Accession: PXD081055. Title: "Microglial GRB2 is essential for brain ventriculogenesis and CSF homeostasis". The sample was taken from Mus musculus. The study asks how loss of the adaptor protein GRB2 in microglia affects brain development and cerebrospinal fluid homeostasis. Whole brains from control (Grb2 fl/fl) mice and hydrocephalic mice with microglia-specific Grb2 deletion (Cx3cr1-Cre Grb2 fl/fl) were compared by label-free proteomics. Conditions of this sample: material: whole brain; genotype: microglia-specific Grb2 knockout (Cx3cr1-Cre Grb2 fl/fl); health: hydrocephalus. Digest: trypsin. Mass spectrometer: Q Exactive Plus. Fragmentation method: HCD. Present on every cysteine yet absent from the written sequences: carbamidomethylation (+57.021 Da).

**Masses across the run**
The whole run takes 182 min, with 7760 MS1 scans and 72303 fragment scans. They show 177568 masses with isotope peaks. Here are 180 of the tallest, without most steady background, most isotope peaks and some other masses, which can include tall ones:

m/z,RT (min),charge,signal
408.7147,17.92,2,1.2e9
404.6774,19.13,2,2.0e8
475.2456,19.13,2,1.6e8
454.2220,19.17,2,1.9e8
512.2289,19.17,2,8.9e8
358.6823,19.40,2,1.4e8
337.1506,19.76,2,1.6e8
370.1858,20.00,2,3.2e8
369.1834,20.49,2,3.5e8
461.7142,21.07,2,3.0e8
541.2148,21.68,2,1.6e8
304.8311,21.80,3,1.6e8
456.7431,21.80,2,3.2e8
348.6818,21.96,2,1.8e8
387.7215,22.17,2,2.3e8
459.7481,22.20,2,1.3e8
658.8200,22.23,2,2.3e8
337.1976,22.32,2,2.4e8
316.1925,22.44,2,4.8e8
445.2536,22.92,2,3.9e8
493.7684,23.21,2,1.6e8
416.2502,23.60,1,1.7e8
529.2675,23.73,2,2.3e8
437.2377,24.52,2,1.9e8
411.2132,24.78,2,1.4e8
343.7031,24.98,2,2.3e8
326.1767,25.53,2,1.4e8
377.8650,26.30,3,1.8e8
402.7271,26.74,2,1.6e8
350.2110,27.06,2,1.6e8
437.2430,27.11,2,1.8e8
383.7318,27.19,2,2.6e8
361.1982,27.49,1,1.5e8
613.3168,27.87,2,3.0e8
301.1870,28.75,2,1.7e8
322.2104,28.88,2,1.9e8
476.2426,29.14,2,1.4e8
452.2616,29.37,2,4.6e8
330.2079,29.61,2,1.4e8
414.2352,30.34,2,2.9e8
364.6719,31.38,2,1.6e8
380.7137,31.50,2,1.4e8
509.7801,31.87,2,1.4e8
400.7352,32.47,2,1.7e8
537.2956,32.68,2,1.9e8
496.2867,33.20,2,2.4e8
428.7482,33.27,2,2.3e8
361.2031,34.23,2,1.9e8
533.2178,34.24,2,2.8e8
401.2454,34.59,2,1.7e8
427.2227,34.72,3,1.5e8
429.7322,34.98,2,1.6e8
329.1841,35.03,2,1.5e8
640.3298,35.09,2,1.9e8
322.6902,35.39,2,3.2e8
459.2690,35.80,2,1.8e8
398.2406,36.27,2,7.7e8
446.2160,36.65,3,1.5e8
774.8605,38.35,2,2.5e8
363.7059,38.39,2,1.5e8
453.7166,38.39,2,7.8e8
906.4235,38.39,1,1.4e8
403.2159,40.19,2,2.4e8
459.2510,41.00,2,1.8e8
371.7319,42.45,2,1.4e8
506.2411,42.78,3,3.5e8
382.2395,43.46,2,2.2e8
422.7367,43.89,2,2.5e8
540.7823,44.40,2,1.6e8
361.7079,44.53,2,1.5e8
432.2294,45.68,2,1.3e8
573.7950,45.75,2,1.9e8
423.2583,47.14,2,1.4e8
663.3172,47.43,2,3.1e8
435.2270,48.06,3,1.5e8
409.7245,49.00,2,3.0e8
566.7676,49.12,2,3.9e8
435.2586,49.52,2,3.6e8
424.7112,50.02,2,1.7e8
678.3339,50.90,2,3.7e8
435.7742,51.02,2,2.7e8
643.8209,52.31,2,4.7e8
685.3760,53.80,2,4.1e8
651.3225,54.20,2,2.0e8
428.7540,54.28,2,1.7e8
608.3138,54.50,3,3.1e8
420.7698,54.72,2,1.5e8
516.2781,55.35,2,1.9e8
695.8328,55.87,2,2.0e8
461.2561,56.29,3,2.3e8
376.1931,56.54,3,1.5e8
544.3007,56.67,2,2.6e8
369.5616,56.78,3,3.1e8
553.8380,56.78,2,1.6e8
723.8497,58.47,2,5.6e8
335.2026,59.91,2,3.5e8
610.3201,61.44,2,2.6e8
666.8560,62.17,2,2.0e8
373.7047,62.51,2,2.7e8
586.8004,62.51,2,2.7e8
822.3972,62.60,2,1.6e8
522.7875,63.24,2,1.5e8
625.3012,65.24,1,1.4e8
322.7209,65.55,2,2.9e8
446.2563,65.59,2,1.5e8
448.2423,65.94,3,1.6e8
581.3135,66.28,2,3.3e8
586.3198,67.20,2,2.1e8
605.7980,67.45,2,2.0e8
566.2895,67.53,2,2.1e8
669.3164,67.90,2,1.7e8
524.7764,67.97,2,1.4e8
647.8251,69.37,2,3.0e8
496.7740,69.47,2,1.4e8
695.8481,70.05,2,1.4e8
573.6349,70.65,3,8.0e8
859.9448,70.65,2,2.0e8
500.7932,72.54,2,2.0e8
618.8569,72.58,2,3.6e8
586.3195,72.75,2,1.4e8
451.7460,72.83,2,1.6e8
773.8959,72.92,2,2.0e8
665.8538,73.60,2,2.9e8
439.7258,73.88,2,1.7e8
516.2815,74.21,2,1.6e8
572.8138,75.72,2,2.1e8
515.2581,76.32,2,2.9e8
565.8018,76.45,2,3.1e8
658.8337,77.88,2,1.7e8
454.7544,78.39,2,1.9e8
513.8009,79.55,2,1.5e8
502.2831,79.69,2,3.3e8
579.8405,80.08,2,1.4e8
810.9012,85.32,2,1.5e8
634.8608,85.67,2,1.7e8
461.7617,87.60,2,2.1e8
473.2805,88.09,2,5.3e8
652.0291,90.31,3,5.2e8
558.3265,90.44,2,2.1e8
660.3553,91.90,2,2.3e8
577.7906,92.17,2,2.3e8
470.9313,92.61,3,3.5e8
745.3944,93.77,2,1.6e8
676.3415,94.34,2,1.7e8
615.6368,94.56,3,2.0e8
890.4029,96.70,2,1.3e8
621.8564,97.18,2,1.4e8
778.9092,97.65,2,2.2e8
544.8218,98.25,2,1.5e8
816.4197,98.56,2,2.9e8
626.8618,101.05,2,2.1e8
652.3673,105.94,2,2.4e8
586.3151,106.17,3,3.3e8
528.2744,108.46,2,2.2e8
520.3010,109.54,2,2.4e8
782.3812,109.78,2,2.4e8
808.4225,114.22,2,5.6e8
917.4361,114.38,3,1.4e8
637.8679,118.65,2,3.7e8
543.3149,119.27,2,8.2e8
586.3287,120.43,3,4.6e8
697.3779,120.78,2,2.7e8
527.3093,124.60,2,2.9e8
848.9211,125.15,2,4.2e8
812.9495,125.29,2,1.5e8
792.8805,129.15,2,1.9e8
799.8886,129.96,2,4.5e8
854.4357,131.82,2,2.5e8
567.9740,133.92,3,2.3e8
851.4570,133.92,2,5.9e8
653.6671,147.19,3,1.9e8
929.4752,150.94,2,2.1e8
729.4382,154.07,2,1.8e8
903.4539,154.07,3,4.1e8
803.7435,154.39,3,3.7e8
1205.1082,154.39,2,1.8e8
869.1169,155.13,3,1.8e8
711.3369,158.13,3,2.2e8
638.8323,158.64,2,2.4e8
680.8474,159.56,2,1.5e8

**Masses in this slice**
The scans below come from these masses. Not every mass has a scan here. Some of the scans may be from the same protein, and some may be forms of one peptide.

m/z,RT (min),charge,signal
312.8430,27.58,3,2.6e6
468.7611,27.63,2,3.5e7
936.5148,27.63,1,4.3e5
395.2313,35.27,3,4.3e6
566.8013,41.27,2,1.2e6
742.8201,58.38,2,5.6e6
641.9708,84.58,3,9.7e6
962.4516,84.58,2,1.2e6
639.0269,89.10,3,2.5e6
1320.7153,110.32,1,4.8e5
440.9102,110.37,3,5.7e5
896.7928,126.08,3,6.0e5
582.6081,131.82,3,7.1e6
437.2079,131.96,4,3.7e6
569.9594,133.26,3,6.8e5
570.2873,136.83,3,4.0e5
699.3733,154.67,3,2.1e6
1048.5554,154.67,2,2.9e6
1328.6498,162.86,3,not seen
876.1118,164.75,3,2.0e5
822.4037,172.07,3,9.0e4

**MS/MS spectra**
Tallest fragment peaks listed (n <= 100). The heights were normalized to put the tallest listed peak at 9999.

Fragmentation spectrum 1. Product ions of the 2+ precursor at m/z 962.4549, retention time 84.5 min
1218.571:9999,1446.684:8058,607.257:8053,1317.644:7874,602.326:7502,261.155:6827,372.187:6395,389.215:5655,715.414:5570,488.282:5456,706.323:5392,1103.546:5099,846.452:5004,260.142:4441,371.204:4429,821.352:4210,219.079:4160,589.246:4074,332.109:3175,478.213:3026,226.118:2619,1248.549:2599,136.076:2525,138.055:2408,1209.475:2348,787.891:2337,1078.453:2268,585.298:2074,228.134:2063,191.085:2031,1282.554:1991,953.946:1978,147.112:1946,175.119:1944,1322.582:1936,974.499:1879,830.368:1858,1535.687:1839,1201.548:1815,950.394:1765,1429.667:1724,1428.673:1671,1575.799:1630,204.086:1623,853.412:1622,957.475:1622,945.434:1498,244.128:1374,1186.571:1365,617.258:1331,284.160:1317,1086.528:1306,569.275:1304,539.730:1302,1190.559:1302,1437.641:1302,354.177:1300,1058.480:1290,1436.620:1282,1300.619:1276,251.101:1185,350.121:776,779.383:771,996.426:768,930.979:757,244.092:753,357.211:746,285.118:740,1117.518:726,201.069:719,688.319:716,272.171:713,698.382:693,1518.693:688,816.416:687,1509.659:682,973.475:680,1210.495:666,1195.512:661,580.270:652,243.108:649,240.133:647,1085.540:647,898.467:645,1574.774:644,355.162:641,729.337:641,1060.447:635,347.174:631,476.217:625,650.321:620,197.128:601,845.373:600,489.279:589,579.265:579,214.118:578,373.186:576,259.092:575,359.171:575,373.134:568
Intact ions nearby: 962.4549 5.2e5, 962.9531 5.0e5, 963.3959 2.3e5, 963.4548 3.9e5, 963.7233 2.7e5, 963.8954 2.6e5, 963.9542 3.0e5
Best hit: MSMKEVDEQMLNVQNK - 0.99
Source protein: Tubulin beta-2A chain (Tubb2a, Q7TMM9) (or a close relative)
Peak annotations:
147.112	y(1)
191.085	a(2)
201.069	b(2)-H2O
214.118	NV internal
219.079	b(2)
228.134	LN internal
243.108	QN internal
244.128	y(2)-NH3
260.142	MK internal
261.155	y(2)
332.109	b(3)-H2O
347.174	SMK internal
350.121	b(3)
357.211	KEV internal
359.171	MLN internal
371.204	y(3)-H2O
372.187	y(3)-NH3
373.134	DEQ internal
389.215	y(3)
476.217	SMKE internal
478.213	b(4)
488.282	y(4)
539.730	b(9)²⁺
579.265	a(5)
585.298	y(5)-NH3
589.246	b(5)-H2O
602.326	y(5)
607.257	b(5)
650.321	y(11)-H2O²⁺
688.319	b(6)-H2O
698.382	y(6)-NH3
706.323	b(6)
715.414	y(6)
779.383	y(13)-NH3²⁺
787.891	y(13)²⁺
821.352	b(7)
846.452	y(7)
853.412	y(14)²⁺
950.394	b(8)
953.946	p-NH3²⁺
957.475	y(8)-NH3
974.499	y(8)
1060.447	b(9)-H2O
1078.453	b(9)
1085.540	y(9)-H2O
1086.528	y(9)-NH3
1103.546	y(9)
1201.548	y(10)-NH3
1209.475	b(10)
1218.571	y(10)
1300.619	y(11)-NH3
1317.644	y(11)
1322.582	b(11)
1428.673	y(12)-H2O
1429.667	y(12)-NH3
1436.620	b(12)
1446.684	y(12)
1535.687	b(13)
1574.774	y(13)

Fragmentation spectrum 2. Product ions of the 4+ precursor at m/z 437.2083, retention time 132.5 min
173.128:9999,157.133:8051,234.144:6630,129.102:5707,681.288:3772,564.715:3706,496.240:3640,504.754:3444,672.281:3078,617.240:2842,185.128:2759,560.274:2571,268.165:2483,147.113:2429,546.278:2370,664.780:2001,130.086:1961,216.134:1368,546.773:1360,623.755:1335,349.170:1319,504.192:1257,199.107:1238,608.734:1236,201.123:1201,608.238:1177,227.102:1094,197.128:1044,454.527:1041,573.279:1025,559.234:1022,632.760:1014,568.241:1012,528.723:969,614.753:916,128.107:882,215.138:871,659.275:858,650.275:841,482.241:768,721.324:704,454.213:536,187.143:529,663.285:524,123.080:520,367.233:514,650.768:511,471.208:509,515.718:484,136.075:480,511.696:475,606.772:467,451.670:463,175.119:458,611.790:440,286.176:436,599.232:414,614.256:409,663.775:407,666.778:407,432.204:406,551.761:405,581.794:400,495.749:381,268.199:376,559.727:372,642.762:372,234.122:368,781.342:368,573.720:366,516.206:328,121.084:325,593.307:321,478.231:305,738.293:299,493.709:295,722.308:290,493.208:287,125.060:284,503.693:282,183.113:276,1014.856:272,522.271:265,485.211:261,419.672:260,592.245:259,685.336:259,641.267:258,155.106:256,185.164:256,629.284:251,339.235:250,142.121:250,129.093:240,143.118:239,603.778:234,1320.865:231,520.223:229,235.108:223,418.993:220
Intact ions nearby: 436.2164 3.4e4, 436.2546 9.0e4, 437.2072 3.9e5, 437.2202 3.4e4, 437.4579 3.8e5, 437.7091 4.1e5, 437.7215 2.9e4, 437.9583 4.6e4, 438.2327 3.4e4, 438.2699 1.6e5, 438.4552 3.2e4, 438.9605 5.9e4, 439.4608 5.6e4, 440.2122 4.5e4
Best hit: not identified

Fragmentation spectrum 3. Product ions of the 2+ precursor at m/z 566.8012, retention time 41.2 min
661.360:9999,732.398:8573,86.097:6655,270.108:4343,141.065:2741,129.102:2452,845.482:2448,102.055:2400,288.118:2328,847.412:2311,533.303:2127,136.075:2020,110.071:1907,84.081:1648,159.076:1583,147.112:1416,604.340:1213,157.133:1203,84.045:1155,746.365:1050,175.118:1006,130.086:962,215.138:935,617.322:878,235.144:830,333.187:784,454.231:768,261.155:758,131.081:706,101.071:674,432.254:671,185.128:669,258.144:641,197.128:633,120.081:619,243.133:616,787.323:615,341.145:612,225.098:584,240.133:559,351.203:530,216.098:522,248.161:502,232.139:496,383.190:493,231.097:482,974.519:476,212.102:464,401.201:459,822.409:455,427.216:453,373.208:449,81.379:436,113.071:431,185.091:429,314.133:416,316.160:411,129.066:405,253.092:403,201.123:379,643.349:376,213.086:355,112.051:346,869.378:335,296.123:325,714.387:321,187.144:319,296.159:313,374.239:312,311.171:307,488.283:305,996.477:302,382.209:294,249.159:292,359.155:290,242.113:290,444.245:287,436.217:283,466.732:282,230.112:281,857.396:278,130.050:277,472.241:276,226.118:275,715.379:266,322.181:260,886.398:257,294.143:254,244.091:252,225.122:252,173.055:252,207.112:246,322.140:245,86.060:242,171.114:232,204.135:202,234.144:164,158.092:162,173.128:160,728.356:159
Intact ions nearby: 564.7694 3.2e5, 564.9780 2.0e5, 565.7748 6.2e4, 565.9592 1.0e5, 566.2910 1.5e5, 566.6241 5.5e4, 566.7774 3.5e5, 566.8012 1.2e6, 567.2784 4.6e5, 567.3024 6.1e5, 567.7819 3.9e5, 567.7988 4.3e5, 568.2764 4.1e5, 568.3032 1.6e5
Best hit: GTELAGATVTGR - 0.99
Source protein: Solute carrier family 22 member 23 (Slc22a23, Q3UHH2)
Peak annotations:
84.045	E-H2O immonium
86.097	L/I immonium
101.071	AG-CO internal
102.055	E immonium
129.066	AG internal
131.081	a(2)
141.065	b(2)-H2O
157.133	LA-CO internal
158.092	y(1)-NH3
159.076	b(2)
173.128	TV-CO internal
175.118	y(1)
185.128	LA internal
201.123	TV internal
212.102	GAT-H2O internal
213.086	TE-H2O internal
215.138	EL-CO internal
225.122	EL-H2O internal
230.112	GAT internal
231.097	TE internal
232.139	y(2)
240.133	VTG-H2O internal
243.133	EL internal
258.144	VTG internal
270.108	b(3)-H2O
288.118	b(3)
316.160	y(3)-NH3
322.181	y(7)-H2O²⁺
333.187	y(3)
373.208	a(4)
383.190	b(4)-H2O
401.201	b(4)
432.254	y(4)
444.245	a(5)
454.231	b(5)-H2O
472.241	b(5)
533.303	y(5)
604.340	y(6)
643.349	y(7)-H2O
661.360	y(7)
714.387	y(8)-H2O
732.398	y(8)
845.482	y(9)
974.519	y(10)

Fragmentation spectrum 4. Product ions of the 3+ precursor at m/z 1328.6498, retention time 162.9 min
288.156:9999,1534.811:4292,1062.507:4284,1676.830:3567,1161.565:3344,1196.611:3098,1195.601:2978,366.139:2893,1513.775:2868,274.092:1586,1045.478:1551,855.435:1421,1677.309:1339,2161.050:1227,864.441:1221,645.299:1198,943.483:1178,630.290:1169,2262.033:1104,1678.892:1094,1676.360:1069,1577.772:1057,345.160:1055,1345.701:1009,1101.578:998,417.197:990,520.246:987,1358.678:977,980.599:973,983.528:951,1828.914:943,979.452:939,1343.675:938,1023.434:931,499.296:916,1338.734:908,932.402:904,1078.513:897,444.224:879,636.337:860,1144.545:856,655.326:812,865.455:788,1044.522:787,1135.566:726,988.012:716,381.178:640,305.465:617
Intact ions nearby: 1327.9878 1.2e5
Best hit: no confident match

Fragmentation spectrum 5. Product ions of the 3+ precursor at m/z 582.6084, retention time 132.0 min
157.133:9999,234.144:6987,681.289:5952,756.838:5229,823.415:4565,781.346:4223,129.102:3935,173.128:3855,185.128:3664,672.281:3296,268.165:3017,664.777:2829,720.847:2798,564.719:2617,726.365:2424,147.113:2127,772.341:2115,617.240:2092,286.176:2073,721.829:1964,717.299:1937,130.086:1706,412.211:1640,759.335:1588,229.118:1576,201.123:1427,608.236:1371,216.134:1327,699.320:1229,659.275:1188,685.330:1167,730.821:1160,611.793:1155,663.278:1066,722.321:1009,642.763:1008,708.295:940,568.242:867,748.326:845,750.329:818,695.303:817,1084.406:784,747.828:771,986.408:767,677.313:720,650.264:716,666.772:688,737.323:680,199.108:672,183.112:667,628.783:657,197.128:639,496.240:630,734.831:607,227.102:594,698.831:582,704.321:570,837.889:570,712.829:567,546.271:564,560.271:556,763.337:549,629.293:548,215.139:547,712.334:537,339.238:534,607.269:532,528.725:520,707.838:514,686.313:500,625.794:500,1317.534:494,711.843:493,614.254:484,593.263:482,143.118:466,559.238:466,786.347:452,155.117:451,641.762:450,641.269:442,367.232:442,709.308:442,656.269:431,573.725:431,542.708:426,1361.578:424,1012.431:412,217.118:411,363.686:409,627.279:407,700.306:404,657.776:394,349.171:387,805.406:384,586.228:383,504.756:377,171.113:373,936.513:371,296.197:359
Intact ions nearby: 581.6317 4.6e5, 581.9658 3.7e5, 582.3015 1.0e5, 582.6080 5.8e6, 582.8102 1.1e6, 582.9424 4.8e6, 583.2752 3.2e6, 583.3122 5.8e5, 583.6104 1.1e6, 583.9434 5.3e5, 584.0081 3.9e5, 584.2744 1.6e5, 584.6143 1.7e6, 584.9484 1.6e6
Best hit: ALTVPELTQQMFDSK, carrying a calcium ion in place of two protons (+37.947 Da) at an undetermined site - 0.90
Source protein: Tubulin beta-2A chain (Tubb2a, Q7TMM9) (or a close relative)
Peak annotations:
129.102	y(1)-H2O
130.086	y(1)-NH3
147.113	y(1)
157.133	a(2)
173.128	TV-CO internal
183.112	TV-H2O internal
185.128	b(2)
197.128	VP internal
201.123	TV internal
215.139	LT internal
216.134	y(2)-H2O
217.118	y(2)-NH3
234.144	y(2)
268.165	b(3)-H2O
286.176	b(3)
349.171	y(3)
367.232	b(4)-H2O
496.240	y(4)
627.279	y(5)
672.281	y(11)-H2O²⁺
681.289	y(11)²⁺
730.821	y(12)²⁺
737.323	y(6)-H2O
772.341	y(13)-H2O²⁺
781.346	y(13)²⁺
837.889	y(14)²⁺
1361.578	y(11)

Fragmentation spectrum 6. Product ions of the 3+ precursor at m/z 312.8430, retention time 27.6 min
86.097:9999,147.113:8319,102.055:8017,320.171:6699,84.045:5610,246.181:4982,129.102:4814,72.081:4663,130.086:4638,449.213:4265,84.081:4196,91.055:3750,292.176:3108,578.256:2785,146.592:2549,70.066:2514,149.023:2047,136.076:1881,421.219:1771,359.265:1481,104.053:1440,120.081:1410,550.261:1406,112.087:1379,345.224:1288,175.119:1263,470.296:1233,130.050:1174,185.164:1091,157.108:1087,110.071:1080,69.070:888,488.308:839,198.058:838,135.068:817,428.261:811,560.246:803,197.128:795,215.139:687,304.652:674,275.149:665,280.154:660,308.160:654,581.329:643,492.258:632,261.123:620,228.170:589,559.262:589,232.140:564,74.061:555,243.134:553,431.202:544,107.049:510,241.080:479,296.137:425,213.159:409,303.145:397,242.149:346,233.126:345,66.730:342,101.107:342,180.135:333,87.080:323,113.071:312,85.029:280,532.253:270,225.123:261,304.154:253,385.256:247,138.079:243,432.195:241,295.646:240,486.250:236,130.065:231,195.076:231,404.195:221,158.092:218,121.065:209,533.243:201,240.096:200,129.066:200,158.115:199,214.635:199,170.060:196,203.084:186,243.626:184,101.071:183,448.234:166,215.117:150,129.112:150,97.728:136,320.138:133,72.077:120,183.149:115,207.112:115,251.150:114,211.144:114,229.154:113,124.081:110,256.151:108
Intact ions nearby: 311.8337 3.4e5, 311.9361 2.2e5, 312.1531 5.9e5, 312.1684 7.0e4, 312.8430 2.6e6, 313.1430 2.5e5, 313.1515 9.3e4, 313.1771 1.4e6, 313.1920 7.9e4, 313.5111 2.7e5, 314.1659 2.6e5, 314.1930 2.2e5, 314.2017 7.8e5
Best hit: RYEEIVK - 0.99
Source protein: Elongation factor 1-alpha 1 (Eef1a1, P10126)
Peak annotations:
72.081	V immonium
74.061	y(1)²⁺
84.045	E-H2O immonium
84.081	K-NH3 immonium
86.097	L/I immonium
101.107	K immonium
102.055	E immonium
112.087	R-NH3 immonium
129.102	y(1)-H2O
129.112	a(1)
130.086	y(1)-NH3
136.076	Y immonium
147.113	y(1)
180.135	y(3)²⁺
185.164	IV-CO internal
213.159	IV internal
215.139	EI-CO internal
225.123	EI-H2O internal
228.170	y(2)-H2O
229.154	y(2)-NH3
243.134	EI internal
246.181	y(2)
292.176	a(2)
303.145	b(2)-NH3
320.171	b(2)
359.265	y(3)
421.219	a(3)
431.202	b(3)-H2O
449.213	b(3)
470.296	y(4)-H2O
488.308	y(4)
550.261	a(4)
560.246	b(4)-H2O
578.256	b(4)

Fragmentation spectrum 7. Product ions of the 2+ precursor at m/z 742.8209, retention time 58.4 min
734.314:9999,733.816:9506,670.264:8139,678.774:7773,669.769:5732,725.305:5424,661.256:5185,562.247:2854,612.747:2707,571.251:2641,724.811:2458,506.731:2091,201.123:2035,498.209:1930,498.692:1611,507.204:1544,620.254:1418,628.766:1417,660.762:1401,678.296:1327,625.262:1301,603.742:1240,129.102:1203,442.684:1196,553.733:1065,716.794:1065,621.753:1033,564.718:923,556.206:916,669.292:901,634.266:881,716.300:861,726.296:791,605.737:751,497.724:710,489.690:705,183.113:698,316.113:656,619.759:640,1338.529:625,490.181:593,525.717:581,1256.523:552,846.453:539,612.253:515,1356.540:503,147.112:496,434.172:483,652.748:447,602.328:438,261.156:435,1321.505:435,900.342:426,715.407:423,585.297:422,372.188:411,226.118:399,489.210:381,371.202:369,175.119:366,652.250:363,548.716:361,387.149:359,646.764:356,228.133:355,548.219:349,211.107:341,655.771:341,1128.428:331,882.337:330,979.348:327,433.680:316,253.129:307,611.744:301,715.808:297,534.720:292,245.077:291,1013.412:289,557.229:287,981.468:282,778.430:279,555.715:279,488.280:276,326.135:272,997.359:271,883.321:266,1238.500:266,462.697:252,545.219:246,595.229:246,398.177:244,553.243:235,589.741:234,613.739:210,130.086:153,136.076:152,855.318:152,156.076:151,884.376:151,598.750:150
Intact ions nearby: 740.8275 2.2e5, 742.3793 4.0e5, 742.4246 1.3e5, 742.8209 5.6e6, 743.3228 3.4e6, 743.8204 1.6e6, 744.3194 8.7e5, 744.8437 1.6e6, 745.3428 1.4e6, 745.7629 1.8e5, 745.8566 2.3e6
Best hit: no peptide assigned

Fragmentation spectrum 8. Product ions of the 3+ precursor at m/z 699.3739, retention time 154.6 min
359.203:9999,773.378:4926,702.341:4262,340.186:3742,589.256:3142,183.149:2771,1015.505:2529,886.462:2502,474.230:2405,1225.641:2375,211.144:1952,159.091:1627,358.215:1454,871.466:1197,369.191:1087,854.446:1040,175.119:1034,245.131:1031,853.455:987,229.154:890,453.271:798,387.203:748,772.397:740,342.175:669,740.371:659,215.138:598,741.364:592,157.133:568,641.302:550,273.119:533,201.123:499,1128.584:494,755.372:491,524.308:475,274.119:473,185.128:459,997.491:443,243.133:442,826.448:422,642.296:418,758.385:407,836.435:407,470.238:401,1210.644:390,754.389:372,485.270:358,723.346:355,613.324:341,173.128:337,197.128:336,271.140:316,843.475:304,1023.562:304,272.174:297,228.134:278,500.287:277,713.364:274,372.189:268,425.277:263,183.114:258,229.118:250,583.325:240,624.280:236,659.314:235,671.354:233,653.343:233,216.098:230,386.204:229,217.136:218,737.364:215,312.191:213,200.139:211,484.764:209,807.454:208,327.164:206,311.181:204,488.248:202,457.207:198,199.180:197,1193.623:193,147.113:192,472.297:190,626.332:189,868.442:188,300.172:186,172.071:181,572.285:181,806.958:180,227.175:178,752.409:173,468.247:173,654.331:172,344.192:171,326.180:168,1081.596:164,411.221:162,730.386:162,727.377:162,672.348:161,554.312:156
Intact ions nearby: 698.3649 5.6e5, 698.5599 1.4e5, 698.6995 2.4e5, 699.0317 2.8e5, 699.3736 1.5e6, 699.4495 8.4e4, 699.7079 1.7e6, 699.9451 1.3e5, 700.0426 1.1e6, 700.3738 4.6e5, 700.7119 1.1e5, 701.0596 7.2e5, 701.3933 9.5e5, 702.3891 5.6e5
Best hit: ISWLTNGVPIEIALDDPSR - 0.99
Source protein: Neuronal cell adhesion molecule (Nrcam, Q810U4)
Peak annotations:
157.133	IA-CO internal
159.091	W immonium
172.071	NG internal
173.128	a(2)
175.119	y(1)
183.114	b(2)-H2O
183.149	PI-CO internal
185.128	IA internal
197.128	VP internal
201.123	b(2)
211.144	PI internal
215.138	LT internal
216.098	TN internal
229.118	LD internal
243.133	IE internal
271.140	NGV internal
272.174	WL-CO internal
273.119	TNG internal
274.119	SW internal
300.172	WL internal
340.186	PIE internal
342.175	y(3)-NH3
359.203	y(3)
369.191	b(3)-H2O
372.189	TNGV internal
386.204	LTNG internal
387.203	b(3)
453.271	PIEI internal
457.207	y(4)-NH3
474.230	y(4)
488.248	SWLT internal
500.287	b(4)
524.308	PIEIA internal
583.325	b(5)-H2O
589.256	y(5)
613.324	y(11)²⁺
702.341	y(6)
754.389	b(7)-H2O
755.372	b(7)-NH3
772.397	b(7)
773.378	y(7)
843.475	a(8)
853.455	b(8)-H2O
854.446	b(8)-NH3
871.466	b(8)
886.462	y(8)
997.491	y(9)-H2O
1015.505	y(9)
1081.596	b(10)
1128.584	y(10)
1193.623	b(11)-NH3
1210.644	b(11)
1225.641	y(11)

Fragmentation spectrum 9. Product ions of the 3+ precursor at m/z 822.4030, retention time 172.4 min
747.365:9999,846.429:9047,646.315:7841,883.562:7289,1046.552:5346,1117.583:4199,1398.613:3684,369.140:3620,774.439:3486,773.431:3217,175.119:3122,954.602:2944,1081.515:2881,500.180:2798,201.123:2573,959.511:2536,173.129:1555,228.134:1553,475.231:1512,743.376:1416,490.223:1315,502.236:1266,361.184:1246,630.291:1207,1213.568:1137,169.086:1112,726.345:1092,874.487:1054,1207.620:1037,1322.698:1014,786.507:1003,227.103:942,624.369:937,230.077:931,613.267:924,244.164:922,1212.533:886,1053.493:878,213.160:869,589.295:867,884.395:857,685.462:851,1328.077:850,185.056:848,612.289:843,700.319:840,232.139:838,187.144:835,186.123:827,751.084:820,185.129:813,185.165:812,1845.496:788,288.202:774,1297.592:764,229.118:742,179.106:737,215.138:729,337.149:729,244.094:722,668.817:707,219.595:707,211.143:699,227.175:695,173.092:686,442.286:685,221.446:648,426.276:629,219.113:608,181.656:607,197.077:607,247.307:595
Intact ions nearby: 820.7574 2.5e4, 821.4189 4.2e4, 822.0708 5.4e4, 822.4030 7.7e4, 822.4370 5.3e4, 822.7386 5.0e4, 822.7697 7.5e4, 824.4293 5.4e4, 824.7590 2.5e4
Best hit: no confident match

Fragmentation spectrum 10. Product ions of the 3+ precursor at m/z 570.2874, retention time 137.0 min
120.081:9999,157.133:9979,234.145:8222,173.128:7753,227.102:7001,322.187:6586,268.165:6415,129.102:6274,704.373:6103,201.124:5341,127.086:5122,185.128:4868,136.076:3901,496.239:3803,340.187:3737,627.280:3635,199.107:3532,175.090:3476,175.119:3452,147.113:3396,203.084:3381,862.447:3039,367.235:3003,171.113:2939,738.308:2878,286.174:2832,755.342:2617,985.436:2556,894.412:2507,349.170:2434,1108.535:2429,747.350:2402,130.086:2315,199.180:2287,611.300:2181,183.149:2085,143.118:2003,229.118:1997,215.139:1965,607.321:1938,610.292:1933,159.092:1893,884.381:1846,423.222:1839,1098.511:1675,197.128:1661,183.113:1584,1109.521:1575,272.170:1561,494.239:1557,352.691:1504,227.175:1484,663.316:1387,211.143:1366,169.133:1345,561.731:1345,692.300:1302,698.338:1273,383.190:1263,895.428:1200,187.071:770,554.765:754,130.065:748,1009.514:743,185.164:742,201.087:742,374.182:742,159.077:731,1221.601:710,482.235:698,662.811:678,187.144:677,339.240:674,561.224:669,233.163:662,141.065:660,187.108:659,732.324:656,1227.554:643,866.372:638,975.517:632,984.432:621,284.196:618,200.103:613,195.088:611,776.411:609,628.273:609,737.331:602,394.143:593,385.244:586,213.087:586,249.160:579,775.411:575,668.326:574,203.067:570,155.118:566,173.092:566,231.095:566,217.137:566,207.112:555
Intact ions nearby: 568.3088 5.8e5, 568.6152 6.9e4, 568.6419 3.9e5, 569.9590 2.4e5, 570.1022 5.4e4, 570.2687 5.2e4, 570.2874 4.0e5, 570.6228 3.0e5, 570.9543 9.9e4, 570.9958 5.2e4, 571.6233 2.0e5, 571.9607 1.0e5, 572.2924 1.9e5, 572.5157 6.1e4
Against scan 5, this peptide measures about 36.96 Da lighter. The peaks in common include that scan's b(2), b(3), y(1), y(2), y(3), y(4) and y(5). Shifted by that mass, divided by the ion's charge: scan 5's y(11)²⁺ to 662.811.
Best hit: ALTVPELTQ[Deamidated]QMFDSK - 0.99
Source protein: Tubulin beta-2A chain (Tubb2a, Q7TMM9) (or a close relative)
Peak annotations:
120.081	F immonium
129.102	y(1)-H2O
130.086	y(1)-NH3
147.113	y(1)
157.133	a(2)
175.090	y(3)²⁺
185.128	b(2)
234.145	y(2)
268.165	b(3)-H2O
286.174	b(3)
340.187	PEL internal
349.170	y(3)
367.235	b(4)-H2O
385.244	b(4)
394.143	MFD internal
496.239	y(4)
627.280	y(5)
662.811	y(11)²⁺
698.338	PELTQ[Deamidated]Q internal
737.331	y(6)-H2O
738.308	y(6)-NH3
755.342	y(6)
866.372	y(7)-H2O
884.381	y(7)
985.436	y(8)
1098.511	y(9)
1227.554	y(10)

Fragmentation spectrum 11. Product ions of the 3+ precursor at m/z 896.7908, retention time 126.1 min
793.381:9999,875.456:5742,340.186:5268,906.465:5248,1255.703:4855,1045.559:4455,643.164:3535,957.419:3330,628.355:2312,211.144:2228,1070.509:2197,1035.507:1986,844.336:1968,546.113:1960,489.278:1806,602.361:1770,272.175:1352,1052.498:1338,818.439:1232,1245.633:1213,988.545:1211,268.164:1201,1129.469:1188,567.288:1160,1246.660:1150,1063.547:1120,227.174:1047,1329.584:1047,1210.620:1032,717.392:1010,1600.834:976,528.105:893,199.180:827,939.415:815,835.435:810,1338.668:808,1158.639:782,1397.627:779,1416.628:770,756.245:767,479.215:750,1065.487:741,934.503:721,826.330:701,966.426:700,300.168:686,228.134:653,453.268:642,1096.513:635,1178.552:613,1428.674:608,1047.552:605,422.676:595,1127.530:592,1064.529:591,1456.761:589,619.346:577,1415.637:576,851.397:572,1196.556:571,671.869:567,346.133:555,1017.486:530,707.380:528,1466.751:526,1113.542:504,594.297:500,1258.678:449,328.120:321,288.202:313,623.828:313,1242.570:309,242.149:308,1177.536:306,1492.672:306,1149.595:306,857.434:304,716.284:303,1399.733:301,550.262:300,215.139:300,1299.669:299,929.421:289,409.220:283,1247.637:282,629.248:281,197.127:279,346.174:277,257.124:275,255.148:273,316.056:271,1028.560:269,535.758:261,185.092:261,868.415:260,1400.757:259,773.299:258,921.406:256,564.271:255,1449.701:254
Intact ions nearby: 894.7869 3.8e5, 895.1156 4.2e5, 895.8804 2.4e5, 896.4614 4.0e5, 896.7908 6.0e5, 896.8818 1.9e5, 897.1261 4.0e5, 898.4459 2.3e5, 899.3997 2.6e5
Best hit: not identified

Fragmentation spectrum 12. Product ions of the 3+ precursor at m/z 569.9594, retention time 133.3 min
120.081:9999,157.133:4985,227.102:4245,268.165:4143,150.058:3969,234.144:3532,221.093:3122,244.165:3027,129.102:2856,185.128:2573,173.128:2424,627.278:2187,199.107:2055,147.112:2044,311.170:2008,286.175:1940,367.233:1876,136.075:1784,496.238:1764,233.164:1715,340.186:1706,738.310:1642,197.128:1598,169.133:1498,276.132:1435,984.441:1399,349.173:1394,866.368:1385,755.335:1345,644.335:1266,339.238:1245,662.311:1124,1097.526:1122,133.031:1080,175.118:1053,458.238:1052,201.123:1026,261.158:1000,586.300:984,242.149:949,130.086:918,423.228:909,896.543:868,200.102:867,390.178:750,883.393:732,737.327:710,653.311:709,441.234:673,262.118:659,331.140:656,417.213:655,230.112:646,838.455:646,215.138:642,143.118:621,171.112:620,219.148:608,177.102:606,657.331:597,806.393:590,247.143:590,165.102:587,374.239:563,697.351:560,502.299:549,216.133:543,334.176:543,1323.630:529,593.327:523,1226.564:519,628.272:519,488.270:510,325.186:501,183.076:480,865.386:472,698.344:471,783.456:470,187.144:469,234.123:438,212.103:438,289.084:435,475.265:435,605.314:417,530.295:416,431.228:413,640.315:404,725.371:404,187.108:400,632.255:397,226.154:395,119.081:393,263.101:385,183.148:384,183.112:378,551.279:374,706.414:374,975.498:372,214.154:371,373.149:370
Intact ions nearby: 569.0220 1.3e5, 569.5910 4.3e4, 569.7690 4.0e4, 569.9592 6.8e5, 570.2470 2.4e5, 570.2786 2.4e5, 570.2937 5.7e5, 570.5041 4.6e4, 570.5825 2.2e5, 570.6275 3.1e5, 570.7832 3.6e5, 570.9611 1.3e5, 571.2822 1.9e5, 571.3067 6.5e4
Relative to scan 10, this peptide measures about 0.98 Da lighter. Recurring here: scan 10's b(2), b(3), y(1), y(2), y(3), y(4), y(5) and y(6). Moved by the same mass, divided by the ion's charge: scan 10's y(7) to 883.393, y(8) to 984.441, y(9) to 1097.526, y(10) to 1226.564, y(11)²⁺ to 662.311.
Best hit: ALTVPELTQQMFDSK - 0.99
Source protein: Tubulin beta-2A chain (Tubb2a, Q7TMM9) (or a close relative)
Peak annotations:
120.081	F immonium
129.102	y(1)-H2O
130.086	y(1)-NH3
147.112	y(1)
157.133	a(2)
169.133	VP-CO internal
173.128	TV-CO internal
183.112	TV-H2O internal
185.128	b(2)
187.144	LT-CO internal
197.128	VP internal
199.107	PE-CO internal
201.123	TV internal
212.103	TQ-H2O internal
215.138	LT internal
216.133	y(2)-H2O
227.102	PE internal
230.112	TQ internal
234.144	y(2)
263.101	FD internal
268.165	b(3)-H2O
286.175	b(3)
340.186	PEL internal
349.173	y(3)
367.233	b(4)-H2O
441.234	PELT internal
496.238	y(4)
593.327	b(6)-H2O
627.278	y(5)
653.311	y(11)-H2O²⁺
662.311	y(11)²⁺
697.351	PELTQQ internal
706.414	b(7)-H2O
737.327	y(6)-H2O
738.310	y(6)-NH3
755.335	y(6)
865.386	y(7)-H2O
866.368	y(7)-NH3
883.393	y(7)
984.441	y(8)
1097.526	y(9)
1226.564	y(10)
1323.630	y(11)

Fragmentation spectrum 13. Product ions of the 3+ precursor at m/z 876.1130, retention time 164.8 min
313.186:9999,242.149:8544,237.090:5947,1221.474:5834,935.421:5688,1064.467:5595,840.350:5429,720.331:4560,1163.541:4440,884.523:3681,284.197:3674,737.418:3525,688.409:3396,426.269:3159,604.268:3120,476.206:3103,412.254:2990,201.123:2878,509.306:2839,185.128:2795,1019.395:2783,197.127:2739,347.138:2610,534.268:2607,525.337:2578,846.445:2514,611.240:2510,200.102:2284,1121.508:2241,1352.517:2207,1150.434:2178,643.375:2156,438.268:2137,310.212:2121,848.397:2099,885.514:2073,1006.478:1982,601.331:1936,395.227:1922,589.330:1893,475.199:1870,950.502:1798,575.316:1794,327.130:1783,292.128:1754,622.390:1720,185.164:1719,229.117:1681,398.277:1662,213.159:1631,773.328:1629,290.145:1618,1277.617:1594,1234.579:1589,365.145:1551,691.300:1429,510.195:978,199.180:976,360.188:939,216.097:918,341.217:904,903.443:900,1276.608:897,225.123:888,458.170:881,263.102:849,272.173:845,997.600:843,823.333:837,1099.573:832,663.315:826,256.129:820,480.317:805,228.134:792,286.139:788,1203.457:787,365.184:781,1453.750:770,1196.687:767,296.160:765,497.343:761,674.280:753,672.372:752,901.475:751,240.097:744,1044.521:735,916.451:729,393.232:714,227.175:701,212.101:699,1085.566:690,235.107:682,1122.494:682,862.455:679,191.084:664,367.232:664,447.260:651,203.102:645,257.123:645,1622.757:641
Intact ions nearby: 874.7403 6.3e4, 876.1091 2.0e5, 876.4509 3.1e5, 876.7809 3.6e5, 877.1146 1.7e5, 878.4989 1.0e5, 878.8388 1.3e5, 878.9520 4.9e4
Best hit: LQALVYPVLQALDFNTPSYQQSM - 0.99
Source protein: Neutral cholesterol ester hydrolase 1 (Nceh1, Q8BLF1)
Peak annotations:
225.123	b(2)-NH3
237.090	y(2)
242.149	b(2)
284.197	ALV internal
286.139	TPS internal
296.160	b(3)-NH3
310.212	PVL internal
313.186	b(3)
341.217	VLQ internal
347.138	y(3)-H2O
360.188	VYP internal
365.145	y(3)
398.277	a(4)
412.254	QALV internal
426.269	b(4)
438.268	PVLQ internal
447.260	ALVY internal
475.199	y(4)-H2O
497.343	a(5)
509.306	PVLQA internal
525.337	b(5)
604.268	PSYQQ internal
622.390	PVLQAL internal
688.409	b(6)
691.300	PSYQQS internal
823.333	y(7)-NH3
840.350	y(7)
884.523	b(8)
997.600	b(9)
1196.687	b(11)

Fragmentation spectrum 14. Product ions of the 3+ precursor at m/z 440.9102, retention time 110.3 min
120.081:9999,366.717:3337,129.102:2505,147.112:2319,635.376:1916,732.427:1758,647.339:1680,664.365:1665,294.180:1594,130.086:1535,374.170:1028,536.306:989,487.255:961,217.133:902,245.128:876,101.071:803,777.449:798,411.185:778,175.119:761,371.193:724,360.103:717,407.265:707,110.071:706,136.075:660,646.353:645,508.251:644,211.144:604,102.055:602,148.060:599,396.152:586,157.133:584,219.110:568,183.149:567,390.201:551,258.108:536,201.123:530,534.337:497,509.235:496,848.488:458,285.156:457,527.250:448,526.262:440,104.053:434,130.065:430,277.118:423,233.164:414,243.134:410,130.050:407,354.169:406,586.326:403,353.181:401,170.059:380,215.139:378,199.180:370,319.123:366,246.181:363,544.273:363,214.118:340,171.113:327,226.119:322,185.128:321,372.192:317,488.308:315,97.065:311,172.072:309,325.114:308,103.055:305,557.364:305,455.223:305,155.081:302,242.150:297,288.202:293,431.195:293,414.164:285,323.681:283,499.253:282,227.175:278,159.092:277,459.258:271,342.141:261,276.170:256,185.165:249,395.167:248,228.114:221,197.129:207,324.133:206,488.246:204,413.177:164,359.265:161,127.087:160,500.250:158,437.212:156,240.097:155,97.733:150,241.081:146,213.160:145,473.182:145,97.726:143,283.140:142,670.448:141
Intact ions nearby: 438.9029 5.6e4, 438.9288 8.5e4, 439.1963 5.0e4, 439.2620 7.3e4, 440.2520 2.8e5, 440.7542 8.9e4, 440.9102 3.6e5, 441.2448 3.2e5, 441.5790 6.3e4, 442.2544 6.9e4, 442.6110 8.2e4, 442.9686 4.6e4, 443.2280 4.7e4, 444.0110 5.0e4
Best hit: IGNSTAIQELFK - 0.99
Source protein: Tubulin beta-2A chain (Tubb2a, Q7TMM9) (or a close relative)
Peak annotations:
101.071	Q immonium
102.055	E immonium
120.081	F immonium
129.102	y(1)-H2O
130.086	y(1)-NH3
147.112	y(1)
171.113	b(2)
276.170	y(2)-H2O
285.156	b(3)
294.180	y(2)
323.681	y(5)-H2O²⁺
353.181	IQE-H2O internal
371.193	IQE internal
372.192	b(4)
374.170	NSTA internal
390.201	ELF internal
407.265	y(3)
455.223	b(5)-H2O
526.262	b(6)-H2O
527.250	b(6)-NH3
536.306	y(4)
544.273	b(6)
646.353	y(5)-H2O
647.339	y(5)-NH3
664.365	y(5)
777.449	y(6)
848.488	y(7)

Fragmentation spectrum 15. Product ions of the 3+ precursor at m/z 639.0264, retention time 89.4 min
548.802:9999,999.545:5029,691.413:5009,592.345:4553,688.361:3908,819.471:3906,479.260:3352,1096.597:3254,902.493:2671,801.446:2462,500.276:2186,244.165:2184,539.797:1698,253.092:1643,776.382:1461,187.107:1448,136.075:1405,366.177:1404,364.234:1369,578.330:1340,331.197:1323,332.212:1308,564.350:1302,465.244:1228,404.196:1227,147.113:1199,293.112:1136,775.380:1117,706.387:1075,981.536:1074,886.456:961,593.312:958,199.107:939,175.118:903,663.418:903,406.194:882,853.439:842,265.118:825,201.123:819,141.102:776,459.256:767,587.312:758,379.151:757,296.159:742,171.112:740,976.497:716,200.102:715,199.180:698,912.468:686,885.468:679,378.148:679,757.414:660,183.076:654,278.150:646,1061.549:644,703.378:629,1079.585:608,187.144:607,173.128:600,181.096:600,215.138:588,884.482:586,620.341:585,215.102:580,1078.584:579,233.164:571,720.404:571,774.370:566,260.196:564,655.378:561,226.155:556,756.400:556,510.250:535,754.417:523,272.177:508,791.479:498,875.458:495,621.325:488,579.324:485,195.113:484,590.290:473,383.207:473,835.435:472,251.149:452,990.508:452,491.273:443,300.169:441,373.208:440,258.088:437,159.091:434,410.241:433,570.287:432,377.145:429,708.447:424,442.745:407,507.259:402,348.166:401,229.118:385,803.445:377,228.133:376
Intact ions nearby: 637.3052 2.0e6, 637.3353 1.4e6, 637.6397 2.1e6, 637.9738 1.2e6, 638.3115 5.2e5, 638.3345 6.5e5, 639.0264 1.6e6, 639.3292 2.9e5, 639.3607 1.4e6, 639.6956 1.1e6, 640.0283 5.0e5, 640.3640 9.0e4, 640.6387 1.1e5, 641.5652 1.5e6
Best hit: LLHDLVQPPTITQQSPK - 0.99
Source protein: a variant or close relative of Neuronal cell adhesion molecule (Nrcam, Q810U4)
Peak annotations:
147.113	y(1)
171.112	PT-CO internal
181.096	PT-H2O internal
187.144	TI-CO internal
195.113	PP internal
199.107	PT internal
199.180	a(2)
201.123	DL-CO internal
215.138	TI internal
226.155	y(2)-H2O
228.133	VQ internal
229.118	DL internal
244.165	y(2)
251.149	LH internal
253.092	HD internal
278.150	PPT-H2O internal
296.159	PPT internal
331.197	y(3)
364.234	b(3)
366.177	LHD internal
410.241	b(7)²⁺
442.745	y(8)-H2O²⁺
459.256	y(4)
465.244	HDLV internal
479.260	b(4)
491.273	y(9)-H2O²⁺
500.276	y(9)²⁺
539.797	y(10)-H2O²⁺
548.802	y(10)²⁺
564.350	a(5)
570.287	y(5)-NH3
587.312	y(5)
592.345	b(5)
663.418	a(6)
688.361	y(6)
691.413	b(6)
720.404	b(13)-NH3²⁺
791.479	a(7)
801.446	y(7)
819.471	b(7)
884.482	y(8)-H2O
885.468	y(8)-NH3
902.493	y(8)
981.536	y(9)-H2O
999.545	y(9)
1078.584	y(10)-H2O
1079.585	y(10)-H2O isotope
1096.597	y(10)

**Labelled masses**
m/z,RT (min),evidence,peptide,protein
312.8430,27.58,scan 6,RYEEIVK,Eef1a1
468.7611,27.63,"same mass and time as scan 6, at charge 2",RYEEIVK,Eef1a1
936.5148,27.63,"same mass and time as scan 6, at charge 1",RYEEIVK,Eef1a1
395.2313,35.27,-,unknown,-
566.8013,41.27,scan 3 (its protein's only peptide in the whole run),GTELAGATVTGR,Slc22a23 (rests on one peptide)
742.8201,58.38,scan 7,unknown,-
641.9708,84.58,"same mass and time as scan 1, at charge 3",MSMKEVDEQMLNVQNK,Tubb2a (or a close relative)
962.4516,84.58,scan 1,MSMKEVDEQMLNVQNK,Tubb2a (or a close relative)
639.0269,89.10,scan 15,LLHDLVQPPTITQQSPK,a variant or close relative of Nrcam
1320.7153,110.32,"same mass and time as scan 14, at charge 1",IGNSTAIQELFK,Tubb2a (or a close relative)
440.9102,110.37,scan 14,IGNSTAIQELFK,Tubb2a (or a close relative)
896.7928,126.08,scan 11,unknown,-
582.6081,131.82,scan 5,"ALTVPELTQQMFDSK, carrying a calcium ion in place of two protons (+37.947 Da) at an undetermined site",Tubb2a (or a close relative)
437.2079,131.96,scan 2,unknown,-
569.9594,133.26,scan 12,ALTVPELTQQMFDSK,Tubb2a (or a close relative)
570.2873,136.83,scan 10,ALTVPELTQ[Deamidated]QMFDSK,Tubb2a (or a close relative)
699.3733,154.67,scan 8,ISWLTNGVPIEIALDDPSR,Nrcam
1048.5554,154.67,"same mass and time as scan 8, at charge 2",ISWLTNGVPIEIALDDPSR,Nrcam
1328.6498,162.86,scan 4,unknown,-
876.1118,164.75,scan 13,LQALVYPVLQALDFNTPSYQQSM,Nceh1
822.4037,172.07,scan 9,unknown,-

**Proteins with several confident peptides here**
- Scans 1, 5, 10, 12 and 14: 3 peptides of Tubulin beta-2A chain (Tubb2a, Q7TMM9). These scans cover residues 283-297, 321-336 and 368-379 of its 445 residues. Each could also come from a close relative.
- Scans 8 and 15: 2 peptides of Neuronal cell adhesion molecule (Nrcam, Q810U4) or of its close relatives.